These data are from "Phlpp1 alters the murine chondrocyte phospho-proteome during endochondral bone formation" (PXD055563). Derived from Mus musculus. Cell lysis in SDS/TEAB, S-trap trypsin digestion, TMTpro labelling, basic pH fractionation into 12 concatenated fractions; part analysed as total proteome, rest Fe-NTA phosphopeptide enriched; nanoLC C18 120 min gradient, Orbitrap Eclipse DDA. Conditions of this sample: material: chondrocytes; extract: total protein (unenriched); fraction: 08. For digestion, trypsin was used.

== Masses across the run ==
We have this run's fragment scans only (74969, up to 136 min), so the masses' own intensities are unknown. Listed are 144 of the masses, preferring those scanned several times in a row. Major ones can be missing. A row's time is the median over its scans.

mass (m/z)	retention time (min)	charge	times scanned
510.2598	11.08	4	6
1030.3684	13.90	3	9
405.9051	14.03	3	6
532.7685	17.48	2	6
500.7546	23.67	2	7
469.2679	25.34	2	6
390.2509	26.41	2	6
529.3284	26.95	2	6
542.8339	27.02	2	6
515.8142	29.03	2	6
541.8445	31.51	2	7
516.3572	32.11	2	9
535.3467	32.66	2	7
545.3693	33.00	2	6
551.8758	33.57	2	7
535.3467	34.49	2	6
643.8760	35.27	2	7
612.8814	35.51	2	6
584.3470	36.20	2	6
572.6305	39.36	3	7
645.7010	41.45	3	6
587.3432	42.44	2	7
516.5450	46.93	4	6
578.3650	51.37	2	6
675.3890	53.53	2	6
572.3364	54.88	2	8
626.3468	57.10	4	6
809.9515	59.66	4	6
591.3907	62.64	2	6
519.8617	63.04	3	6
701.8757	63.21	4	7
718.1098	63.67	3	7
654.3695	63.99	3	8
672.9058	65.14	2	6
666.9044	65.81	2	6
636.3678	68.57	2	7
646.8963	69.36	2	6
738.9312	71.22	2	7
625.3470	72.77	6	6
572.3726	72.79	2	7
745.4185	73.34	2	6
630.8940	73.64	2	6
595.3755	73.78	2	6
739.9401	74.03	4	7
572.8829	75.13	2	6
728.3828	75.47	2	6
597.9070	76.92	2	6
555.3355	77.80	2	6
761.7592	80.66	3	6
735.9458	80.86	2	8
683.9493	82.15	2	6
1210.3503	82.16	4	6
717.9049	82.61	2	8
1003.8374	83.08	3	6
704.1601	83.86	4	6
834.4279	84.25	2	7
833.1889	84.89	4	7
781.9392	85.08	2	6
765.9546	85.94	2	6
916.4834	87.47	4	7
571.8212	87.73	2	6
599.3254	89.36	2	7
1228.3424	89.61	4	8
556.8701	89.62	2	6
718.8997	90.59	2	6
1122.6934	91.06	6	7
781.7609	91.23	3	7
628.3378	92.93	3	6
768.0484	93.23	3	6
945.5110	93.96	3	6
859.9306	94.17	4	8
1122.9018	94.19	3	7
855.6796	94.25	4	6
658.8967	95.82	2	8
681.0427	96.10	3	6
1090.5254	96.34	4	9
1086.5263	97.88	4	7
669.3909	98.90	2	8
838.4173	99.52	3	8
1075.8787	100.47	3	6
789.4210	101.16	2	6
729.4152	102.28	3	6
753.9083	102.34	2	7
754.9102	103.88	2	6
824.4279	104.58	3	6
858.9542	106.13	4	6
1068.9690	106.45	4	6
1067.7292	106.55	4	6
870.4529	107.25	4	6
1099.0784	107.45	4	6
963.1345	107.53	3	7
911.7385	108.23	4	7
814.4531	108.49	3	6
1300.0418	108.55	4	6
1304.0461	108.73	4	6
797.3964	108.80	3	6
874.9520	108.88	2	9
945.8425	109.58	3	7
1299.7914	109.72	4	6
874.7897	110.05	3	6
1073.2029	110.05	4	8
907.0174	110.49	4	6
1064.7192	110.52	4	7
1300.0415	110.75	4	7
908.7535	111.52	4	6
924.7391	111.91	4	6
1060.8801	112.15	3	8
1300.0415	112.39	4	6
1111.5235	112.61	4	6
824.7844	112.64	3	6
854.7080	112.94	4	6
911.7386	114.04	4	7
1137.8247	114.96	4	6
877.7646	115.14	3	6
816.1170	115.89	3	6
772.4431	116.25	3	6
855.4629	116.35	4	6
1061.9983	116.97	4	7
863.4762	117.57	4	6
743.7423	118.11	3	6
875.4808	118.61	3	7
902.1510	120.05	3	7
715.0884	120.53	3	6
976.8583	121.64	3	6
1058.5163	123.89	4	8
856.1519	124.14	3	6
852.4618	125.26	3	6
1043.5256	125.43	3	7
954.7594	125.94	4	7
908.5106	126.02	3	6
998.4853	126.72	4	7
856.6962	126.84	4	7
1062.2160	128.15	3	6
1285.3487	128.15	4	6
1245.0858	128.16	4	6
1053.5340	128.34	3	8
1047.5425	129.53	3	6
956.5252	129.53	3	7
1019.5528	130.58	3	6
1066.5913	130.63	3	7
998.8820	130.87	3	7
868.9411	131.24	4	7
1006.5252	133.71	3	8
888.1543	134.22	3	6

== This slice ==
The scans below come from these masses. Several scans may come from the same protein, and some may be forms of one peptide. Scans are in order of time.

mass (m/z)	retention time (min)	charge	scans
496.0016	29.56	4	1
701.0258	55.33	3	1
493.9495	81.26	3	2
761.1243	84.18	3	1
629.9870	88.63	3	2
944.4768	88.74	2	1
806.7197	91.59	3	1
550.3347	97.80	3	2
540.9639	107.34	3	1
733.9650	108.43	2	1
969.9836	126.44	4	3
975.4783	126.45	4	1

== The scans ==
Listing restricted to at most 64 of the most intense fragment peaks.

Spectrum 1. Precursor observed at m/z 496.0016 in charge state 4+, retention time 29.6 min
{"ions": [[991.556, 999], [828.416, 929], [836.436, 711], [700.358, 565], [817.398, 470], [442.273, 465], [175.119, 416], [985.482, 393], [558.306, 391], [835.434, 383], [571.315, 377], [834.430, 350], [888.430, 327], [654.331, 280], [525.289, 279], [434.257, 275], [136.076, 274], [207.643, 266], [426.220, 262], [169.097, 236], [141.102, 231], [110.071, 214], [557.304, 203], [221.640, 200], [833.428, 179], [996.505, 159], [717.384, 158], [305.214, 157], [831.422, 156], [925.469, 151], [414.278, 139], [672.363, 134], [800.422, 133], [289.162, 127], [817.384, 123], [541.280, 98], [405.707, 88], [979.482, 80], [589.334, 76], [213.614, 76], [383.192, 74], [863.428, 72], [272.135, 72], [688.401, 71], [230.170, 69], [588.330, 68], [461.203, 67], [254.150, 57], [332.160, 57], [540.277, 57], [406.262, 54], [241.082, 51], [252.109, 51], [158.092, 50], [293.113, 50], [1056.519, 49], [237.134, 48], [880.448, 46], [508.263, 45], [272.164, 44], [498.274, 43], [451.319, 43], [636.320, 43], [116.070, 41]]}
Peak labels: 110.071 (immonium H), 136.076 (immonium Y), 141.102 (int PA-CO), 158.092 (y_1-NH3+), 169.097 (int PA), 175.119 (y_1+), 213.614 (y_3++), 221.640 (b_1++), 237.134 (int VH), 252.109 (int HN), 272.135 (y_2-NH3+), 289.162 (y_2+), 293.113 (int YE), 305.214 (tag ion), 332.160 (int PAY), 405.707 (b_4-H2O++), 414.278 (a_1+), 426.220 (y_3+), 442.273 (b_1+), 461.203 (int PAYE), 508.263 (y_4-NH3+), 525.289 (y_4+), 571.315 (b_2+), 636.320 (y_5-H2O+), 654.331 (y_5+), 672.363 (a_3+), 700.358 (b_3+), 800.422 (a_4+), 817.398 (y_6+), 828.416 (b_4+), 888.430 (y_7+), 925.469 (b_5+), 979.482 (b_6-NH3+), 985.482 (y_8+), 996.505 (b_6+), 1056.519 (y_9+)
Candidate peptides:
#1 (+304.21)-HEEQPAPAYEVHNR (0.99)

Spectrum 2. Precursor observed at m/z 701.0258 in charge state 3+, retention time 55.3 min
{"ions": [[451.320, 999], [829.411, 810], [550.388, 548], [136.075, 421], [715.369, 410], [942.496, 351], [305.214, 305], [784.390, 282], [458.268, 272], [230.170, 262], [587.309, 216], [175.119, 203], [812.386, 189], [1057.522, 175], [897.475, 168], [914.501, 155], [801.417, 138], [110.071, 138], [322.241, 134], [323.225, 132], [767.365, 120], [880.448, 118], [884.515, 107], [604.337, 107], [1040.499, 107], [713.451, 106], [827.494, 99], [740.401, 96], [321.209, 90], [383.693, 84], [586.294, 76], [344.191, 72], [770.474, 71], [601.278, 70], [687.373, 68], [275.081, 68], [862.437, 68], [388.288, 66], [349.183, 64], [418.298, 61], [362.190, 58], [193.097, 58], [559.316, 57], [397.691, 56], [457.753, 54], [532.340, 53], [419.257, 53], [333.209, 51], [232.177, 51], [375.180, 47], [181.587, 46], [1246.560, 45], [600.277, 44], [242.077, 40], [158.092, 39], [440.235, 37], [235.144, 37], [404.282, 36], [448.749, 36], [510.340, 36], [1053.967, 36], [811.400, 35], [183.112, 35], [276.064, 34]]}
Peak labels: 110.071 (immonium H), 136.075 (immonium Y), 275.081 (int C(+57.02)GG), 276.064 (int DC(+57.02)), 305.214 (tag ion), 349.183 (b_3-H2O++), 451.320 (y_1+), 458.268 (b_1+), 550.388 (y_2+), 559.316 (a_2+), 587.309 (b_2+), 600.277 (b_7-H2O++), 687.373 (a_3+), 713.451 (y_3+), 715.369 (b_3+), 770.474 (y_4+), 801.417 (a_4+), 811.400 (b_4-H2O+), 812.386 (b_4-NH3+), 827.494 (y_5+), 829.411 (b_4+), 884.515 (y_6+), 914.501 (a_5+), 942.496 (b_5+), 1040.499 (b_6-NH3+), 1057.522 (b_6+)
Candidate peptides:
#1 (+304.21)-H(+15.99)EQNIDC(+57.02)GGGYVK(+304.21) (0.90)

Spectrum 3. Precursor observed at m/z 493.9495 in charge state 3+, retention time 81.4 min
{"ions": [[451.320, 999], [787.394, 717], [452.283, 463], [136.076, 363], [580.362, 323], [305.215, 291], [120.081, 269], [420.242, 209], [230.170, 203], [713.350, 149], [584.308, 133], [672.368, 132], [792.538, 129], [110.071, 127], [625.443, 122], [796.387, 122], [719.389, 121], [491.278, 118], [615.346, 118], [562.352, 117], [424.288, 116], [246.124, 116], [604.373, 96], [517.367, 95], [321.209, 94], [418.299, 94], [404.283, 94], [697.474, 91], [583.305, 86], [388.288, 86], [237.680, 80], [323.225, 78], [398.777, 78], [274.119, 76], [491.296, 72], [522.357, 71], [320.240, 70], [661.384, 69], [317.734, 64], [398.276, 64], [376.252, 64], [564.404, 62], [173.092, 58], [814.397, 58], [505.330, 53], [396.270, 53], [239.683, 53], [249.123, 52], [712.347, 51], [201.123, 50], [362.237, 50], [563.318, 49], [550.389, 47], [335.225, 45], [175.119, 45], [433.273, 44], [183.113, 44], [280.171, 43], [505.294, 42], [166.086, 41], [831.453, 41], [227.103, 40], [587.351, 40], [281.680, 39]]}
Peak labels: 120.081 (immonium F), 136.076 (immonium Y), 281.680 (y_2-H2O++), 305.215 (tag ion), 424.288 (a_1+), 451.320 (y_1+), 452.283 (b_1+), 562.352 (y_2-H2O+), 580.362 (y_2+), 587.351 (a_2+), 615.346 (b_2+), 672.368 (b_3+), 787.394 (b_4+)
Candidate peptides:
#1 (+304.21)-FYGDLEK(+304.21) (0.98)

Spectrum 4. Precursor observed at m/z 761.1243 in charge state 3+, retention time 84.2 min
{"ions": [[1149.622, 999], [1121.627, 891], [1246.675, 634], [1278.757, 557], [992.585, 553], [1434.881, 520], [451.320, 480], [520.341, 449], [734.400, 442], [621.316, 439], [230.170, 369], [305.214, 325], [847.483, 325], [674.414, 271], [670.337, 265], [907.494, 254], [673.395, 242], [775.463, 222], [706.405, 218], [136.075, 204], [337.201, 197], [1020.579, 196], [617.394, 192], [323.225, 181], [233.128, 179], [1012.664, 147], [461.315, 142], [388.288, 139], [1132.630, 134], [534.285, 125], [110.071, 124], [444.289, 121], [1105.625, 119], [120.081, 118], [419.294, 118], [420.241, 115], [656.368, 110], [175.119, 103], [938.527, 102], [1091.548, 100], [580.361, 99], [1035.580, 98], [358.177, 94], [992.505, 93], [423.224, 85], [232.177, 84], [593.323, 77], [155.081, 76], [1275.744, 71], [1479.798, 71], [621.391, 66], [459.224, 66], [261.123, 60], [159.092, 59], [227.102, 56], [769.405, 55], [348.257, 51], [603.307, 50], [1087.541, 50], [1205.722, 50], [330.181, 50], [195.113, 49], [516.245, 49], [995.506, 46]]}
Peak labels: 305.214 (tag ion), 420.241 (b_1+), 423.224 (int PPLD), 451.320 (y_1+), 534.285 (b_2+), 580.361 (y_2+), 593.323 (a_3+), 603.307 (b_3-H2O+), 621.316 (b_3+), 706.405 (a_4+), 734.400 (b_4+), 847.483 (b_5+), 1012.664 (y_3+), 1434.881 (y_7+)
Candidate peptides:
#1 (+304.21)-DNSILPPLDK(+304.21)EK(+304.21) (0.99)

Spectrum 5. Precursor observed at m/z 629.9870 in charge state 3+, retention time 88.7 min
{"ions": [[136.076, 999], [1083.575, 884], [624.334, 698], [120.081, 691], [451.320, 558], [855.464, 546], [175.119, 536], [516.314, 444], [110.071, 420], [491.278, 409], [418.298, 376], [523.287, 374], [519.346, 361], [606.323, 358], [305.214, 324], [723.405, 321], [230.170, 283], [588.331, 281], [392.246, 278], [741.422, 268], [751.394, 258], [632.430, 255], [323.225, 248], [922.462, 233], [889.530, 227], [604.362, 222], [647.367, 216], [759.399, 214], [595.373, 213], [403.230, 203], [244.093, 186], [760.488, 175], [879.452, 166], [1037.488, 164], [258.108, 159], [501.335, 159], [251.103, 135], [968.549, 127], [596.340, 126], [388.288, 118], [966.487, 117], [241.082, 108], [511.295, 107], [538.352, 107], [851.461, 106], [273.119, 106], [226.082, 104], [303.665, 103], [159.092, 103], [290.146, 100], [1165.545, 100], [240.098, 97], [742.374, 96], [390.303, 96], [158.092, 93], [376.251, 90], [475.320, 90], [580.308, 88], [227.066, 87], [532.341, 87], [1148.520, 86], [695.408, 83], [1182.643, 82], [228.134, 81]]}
Peak labels: 136.076 (immonium Y), 158.092 (y_1-NH3+), 175.119 (y_1+), 273.119 (y_2-NH3+), 290.146 (y_2+), 305.214 (tag ion), 392.246 (b_1+), 403.230 (y_3+), 516.314 (y_4+), 523.287 (b_2+), 596.340 (a_3+), 606.323 (b_3-H2O+), 624.334 (b_3+), 695.408 (a_4+), 723.405 (b_4+), 742.374 (y_6-NH3+), 759.399 (y_6+), 851.461 (b_5+), 922.462 (y_7+), 966.487 (b_6+), 1037.488 (y_8+), 1148.520 (y_9-NH3+), 1165.545 (y_9+)
Candidate peptides:
#1 (+304.21)-SMTVQDYQDLIDR (0.99)

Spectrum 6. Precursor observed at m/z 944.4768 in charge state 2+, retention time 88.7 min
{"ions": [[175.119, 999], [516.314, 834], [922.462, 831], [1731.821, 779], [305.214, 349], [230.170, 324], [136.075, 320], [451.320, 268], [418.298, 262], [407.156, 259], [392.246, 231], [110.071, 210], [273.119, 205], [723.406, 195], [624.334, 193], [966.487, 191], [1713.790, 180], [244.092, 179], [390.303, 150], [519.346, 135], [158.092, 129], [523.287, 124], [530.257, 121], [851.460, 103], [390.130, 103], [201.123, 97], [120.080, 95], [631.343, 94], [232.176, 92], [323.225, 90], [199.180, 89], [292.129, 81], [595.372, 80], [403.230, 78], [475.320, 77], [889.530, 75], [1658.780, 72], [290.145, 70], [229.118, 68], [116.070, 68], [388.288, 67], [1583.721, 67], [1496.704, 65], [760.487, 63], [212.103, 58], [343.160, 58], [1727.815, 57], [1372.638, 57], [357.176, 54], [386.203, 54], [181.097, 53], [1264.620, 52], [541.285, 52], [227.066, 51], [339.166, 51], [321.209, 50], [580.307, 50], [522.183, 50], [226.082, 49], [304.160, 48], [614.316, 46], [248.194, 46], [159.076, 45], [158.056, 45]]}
The same neutral mass as scan 5, in a different charge state and at about the same time. The peaks in common include scan 5's b_4+, b_5+, b_6+, y_1+, y_2+, y_3+, y_4+ and y_7+.
Peak labels: 136.075 (immonium Y), 158.092 (y_1-NH3+), 175.119 (y_1+), 201.123 (int TV), 229.118 (int DL), 244.092 (int QD), 273.119 (y_2-NH3+), 290.145 (y_2+), 292.129 (int YQ), 305.214 (tag ion), 343.160 (int VQD), 357.176 (int QDL), 386.203 (y_3-NH3+), 392.246 (b_1+), 403.230 (y_3+), 407.156 (int QDY), 516.314 (y_4+), 522.183 (int DYQD), 523.287 (b_2+), 614.316 (y_5-NH3+), 624.334 (b_3+), 631.343 (y_5+), 723.406 (b_4+), 851.460 (b_5+), 922.462 (y_7+), 966.487 (b_6+), 1264.620 (y_10+), 1372.638 (b_9+), 1496.704 (y_12+)
Candidate peptides:
#1 (+304.21)-SMTVQDYQDLIDR (0.99)

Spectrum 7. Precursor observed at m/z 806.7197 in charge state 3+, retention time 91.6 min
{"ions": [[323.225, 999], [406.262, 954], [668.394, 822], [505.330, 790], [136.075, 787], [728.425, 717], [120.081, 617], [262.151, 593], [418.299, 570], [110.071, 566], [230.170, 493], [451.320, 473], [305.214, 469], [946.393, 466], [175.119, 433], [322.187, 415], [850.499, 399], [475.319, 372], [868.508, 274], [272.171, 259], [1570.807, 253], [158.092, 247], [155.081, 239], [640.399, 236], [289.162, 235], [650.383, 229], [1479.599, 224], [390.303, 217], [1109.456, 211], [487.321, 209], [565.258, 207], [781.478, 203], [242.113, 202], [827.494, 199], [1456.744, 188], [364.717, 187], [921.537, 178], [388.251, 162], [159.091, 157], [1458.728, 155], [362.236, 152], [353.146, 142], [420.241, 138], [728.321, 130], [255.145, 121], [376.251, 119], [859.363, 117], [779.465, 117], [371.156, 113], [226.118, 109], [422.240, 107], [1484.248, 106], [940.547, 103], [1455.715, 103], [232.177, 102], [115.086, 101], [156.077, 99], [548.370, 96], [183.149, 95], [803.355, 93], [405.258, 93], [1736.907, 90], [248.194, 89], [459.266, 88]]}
Peak labels: 136.075 (immonium Y), 155.081 (int PG), 158.092 (y_1-NH3+), 175.119 (y_1+), 226.118 (int APG), 242.113 (int PGS), 262.151 (y_2+), 305.214 (tag ion), 371.156 (int PGSE), 390.303 (a_1+), 418.299 (b_1+), 487.321 (b_2-H2O+), 505.330 (b_2+), 565.258 (y_5+), 640.399 (a_3+), 650.383 (b_3-H2O+), 668.394 (b_3+), 728.321 (y_6+), 781.478 (b_4+), 850.499 (b_5-H2O+), 859.363 (y_7+), 868.508 (b_5+), 921.537 (b_6-H2O+), 946.393 (y_8+), 1109.456 (y_9+), 1479.599 (y_13+)
Candidate peptides:
#1 (+304.21)-LSYLSAPGSEYSMYSTDSR (0.99)

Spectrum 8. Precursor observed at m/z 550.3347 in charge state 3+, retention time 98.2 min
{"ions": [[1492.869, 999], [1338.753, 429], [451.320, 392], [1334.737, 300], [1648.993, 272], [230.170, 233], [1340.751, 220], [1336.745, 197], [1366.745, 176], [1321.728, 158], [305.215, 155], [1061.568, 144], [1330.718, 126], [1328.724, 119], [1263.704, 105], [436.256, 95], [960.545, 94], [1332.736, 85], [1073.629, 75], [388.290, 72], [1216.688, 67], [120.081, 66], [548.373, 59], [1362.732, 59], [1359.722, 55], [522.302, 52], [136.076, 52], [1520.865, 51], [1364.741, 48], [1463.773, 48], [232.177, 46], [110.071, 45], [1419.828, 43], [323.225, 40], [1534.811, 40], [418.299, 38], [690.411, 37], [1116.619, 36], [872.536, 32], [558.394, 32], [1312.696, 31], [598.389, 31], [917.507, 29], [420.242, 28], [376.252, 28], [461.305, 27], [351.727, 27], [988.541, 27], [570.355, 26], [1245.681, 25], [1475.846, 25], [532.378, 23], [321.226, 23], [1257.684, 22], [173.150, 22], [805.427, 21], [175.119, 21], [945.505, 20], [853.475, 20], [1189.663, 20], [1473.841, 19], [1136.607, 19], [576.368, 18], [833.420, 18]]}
Peak labels: 305.215 (tag ion), 376.252 (b_1+), 451.320 (y_1+), 548.373 (y_2+)
Candidate peptides:
#1 (+304.21)-ARVADWPPK(+304.21) with an M+1 precursor (0.55)

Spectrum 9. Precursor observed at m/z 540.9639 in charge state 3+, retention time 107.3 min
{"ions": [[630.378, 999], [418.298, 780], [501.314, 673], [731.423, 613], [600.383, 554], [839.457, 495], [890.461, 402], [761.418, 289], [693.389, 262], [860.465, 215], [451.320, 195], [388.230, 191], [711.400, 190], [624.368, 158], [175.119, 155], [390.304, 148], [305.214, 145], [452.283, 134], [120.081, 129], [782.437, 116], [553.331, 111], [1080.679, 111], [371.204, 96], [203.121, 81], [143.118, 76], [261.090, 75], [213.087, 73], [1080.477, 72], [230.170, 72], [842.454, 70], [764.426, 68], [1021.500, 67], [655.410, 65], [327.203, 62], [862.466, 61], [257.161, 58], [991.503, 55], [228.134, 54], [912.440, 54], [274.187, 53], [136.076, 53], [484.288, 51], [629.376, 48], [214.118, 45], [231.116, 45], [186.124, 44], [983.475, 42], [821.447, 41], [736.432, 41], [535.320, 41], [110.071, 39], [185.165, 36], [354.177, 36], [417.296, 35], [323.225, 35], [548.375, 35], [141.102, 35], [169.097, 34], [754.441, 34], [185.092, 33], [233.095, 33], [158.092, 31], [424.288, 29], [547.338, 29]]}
Peak labels: 158.092 (y_1-NH3+), 175.119 (y_1+), 185.092 (int PD-CO), 186.124 (int NV-CO), 203.121 (int MV-CO), 213.087 (int PD), 214.118 (int NV), 228.134 (int IN), 231.116 (int MV), 233.095 (int ME-CO), 257.161 (y_2-NH3+), 261.090 (int ME), 274.187 (y_2+), 305.214 (tag ion), 327.203 (int VIN), 371.204 (y_3-NH3+), 388.230 (y_3+), 390.304 (a_1+), 418.298 (b_1+), 484.288 (y_4-NH3+), 501.314 (y_4+), 600.383 (y_5+), 630.378 (b_3+), 731.423 (y_6+), 761.418 (b_4+), 842.454 (y_7-H2O+), 860.465 (y_7+), 862.466 (a_5+), 890.461 (b_5+), 991.503 (y_8+), 1021.500 (b_6+)
Candidate peptides:
#1 (+304.21)-LPDMEMVINVR (0.99)

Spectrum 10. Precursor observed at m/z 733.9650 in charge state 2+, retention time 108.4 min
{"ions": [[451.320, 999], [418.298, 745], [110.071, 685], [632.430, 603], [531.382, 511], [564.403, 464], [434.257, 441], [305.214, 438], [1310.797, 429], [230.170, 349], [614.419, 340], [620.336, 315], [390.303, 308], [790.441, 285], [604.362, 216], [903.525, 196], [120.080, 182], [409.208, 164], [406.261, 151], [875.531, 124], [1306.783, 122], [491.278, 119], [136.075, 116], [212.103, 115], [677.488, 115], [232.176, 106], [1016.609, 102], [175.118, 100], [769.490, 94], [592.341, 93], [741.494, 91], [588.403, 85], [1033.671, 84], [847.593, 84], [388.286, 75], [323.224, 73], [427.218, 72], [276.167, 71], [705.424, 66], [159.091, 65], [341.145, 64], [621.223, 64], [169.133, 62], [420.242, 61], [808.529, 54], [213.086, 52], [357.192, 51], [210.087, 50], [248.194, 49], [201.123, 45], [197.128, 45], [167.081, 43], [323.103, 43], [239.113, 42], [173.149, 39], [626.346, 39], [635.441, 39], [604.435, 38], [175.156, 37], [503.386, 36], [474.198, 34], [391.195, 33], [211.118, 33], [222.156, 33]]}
Peak labels: 159.091 (immonium W), 305.214 (tag ion), 357.192 (int WLG), 406.261 (a_1+), 434.257 (b_1+), 451.320 (y_1+), 564.403 (y_2+), 592.341 (a_2+), 620.336 (b_2+), 677.488 (y_3+), 705.424 (a_3+), 790.441 (b_4+), 847.593 (y_5+), 875.531 (a_5+), 903.525 (b_5+), 1016.609 (b_6+), 1033.671 (y_6+)
Candidate peptides:
#1 (+304.21)-EWLGLIK(+304.21) (0.45)
#2 (+304.21)-EWIGILK(+304.21) (0.45)

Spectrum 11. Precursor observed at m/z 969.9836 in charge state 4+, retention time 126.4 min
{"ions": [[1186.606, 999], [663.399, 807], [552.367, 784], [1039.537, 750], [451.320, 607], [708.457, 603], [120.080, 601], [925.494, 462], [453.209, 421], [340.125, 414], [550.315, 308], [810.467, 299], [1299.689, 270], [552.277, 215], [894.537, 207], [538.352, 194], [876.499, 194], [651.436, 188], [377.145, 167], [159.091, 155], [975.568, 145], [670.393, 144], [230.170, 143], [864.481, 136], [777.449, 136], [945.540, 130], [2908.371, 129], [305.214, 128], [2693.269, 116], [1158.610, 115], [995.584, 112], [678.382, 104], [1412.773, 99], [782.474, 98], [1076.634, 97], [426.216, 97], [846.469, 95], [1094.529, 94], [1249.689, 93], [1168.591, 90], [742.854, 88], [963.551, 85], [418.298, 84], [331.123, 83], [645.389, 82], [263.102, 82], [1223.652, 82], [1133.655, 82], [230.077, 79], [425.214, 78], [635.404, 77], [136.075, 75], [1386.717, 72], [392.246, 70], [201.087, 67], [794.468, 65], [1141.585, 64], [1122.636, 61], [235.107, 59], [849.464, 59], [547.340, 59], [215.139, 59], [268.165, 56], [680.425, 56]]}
Peak labels: 120.080 (immonium F), 136.075 (immonium Y), 159.091 (immonium W), 201.087 (int EA), 215.139 (int TI), 230.077 (int DN), 235.107 (int AY), 263.102 (int FD), 305.214 (tag ion), 331.123 (int TND), 377.145 (int FDN), 392.246 (b_1+), 451.320 (y_1+), 550.315 (b_3+), 552.367 (y_2+), 635.404 (a_4+), 645.389 (b_4-H2O+), 651.436 (y_3+), 663.399 (b_4+), 708.457 (y_4+), 782.474 (a_5+), 810.467 (b_5+), 894.537 (y_5+), 925.494 (b_6+), 995.584 (y_6+), 1039.537 (b_7+), 1158.610 (a_8+), 1168.591 (b_8-H2O+), 1186.606 (b_8+), 1299.689 (b_9+), 1412.773 (b_10+)
Candidate peptides:
#1 (+304.21)-SGTIFDNFLITNDEAYAEEFGNETWGVTK(+304.21) (0.99)

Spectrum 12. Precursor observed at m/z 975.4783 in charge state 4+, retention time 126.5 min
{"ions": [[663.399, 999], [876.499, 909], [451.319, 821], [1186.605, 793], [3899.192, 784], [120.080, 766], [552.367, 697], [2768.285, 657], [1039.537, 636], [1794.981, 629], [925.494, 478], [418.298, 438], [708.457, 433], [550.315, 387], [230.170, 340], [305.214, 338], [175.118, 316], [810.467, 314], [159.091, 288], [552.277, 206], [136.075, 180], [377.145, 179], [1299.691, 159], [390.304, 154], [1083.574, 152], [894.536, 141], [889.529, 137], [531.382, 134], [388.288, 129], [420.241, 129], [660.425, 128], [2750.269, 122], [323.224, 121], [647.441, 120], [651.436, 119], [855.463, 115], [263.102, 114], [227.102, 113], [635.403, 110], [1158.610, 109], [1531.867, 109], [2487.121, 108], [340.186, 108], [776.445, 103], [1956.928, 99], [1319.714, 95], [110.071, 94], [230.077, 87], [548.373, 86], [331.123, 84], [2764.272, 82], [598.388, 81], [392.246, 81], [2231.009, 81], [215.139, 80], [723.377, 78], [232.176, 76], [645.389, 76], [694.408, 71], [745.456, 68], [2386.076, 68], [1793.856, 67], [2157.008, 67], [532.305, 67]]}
Compared with scan 11, the neutral mass is about 21.98 Da heavier. Recurring here: that scan's b_7+, b_8+, b_9+, y_1+, y_2+, y_3+, y_4+ and y_5+.
Peak labels: 120.080 (immonium F), 136.075 (immonium Y), 159.091 (immonium W), 215.139 (int TI), 230.077 (int DN), 263.102 (int FD), 305.214 (tag ion), 331.123 (int TND), 377.145 (int FDN), 392.246 (b_1+), 451.319 (y_1+), 532.305 (b_3-H2O+), 550.315 (b_3+), 552.367 (y_2+), 635.403 (a_4+), 645.389 (b_4-H2O+), 651.436 (y_3+), 663.399 (b_4+), 708.457 (y_4+), 810.467 (b_5+), 894.536 (y_5+), 925.494 (b_6+), 1039.537 (b_7+), 1158.610 (a_8+), 1186.605 (b_8+), 1299.691 (b_9+), 1793.856 (y_13+), 1956.928 (y_14+), 2157.008 (y_16+), 2386.076 (y_18+), 2487.121 (y_19+)
Candidate peptides:
#1 (+304.21)-SGTIFDNFLITNDEAYAEEFGNETWGVTK(+304.21) + a sodium ion in place of a proton (+21.982 Da) (site open) (0.90)

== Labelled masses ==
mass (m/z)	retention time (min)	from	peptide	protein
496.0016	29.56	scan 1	(+304.21)-HEEQPAPAYEVHNR	Tjp1
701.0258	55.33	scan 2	(+304.21)-H(+15.99)EQNIDC(+57.02)GGGYVK(+304.21)	Calr
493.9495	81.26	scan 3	(+304.21)-FYGDLEK(+304.21)	Calr
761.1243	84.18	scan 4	(+304.21)-DNSILPPLDK(+304.21)EK(+304.21)	Tjp1
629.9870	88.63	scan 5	(+304.21)-SMTVQDYQDLIDR	Ate1
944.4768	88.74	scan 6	(+304.21)-SMTVQDYQDLIDR	Ate1
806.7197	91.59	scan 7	(+304.21)-LSYLSAPGSEYSMYSTDSR	Tjp1
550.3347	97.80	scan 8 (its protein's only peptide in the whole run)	(+304.21)-ARVADWPPK(+304.21) with an M+1 precursor (uncertain)	Sipa1l3, if the peptide is right (rests on one peptide)
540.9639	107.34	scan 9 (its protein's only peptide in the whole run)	(+304.21)-LPDMEMVINVR	Poglut1 (rests on one peptide)
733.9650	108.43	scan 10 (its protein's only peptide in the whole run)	(+304.21)-EWLGLIK(+304.21) (I or L uncertain)	Sulf1 (rests on one peptide)
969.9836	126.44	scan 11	(+304.21)-SGTIFDNFLITNDEAYAEEFGNETWGVTK(+304.21)	Calr
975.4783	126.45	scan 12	(+304.21)-SGTIFDNFLITNDEAYAEEFGNETWGVTK(+304.21) with a sodium ion in place of a proton (+21.982 Da); the site is not settled	Calr

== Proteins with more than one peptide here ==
- Scans 1, 4 and 7: 3 peptides of Tight junction protein 1 (Tjp1, P39447). These scans cover residues 820-838, 1156-1169 and 1675-1686 of its 1745 residues.
- Scans 2, 3, 11 and 12: 3 peptides of Calreticulin (Calr, P14211). These scans cover residues 56-62, 99-111 and 323-351 of its 416 residues.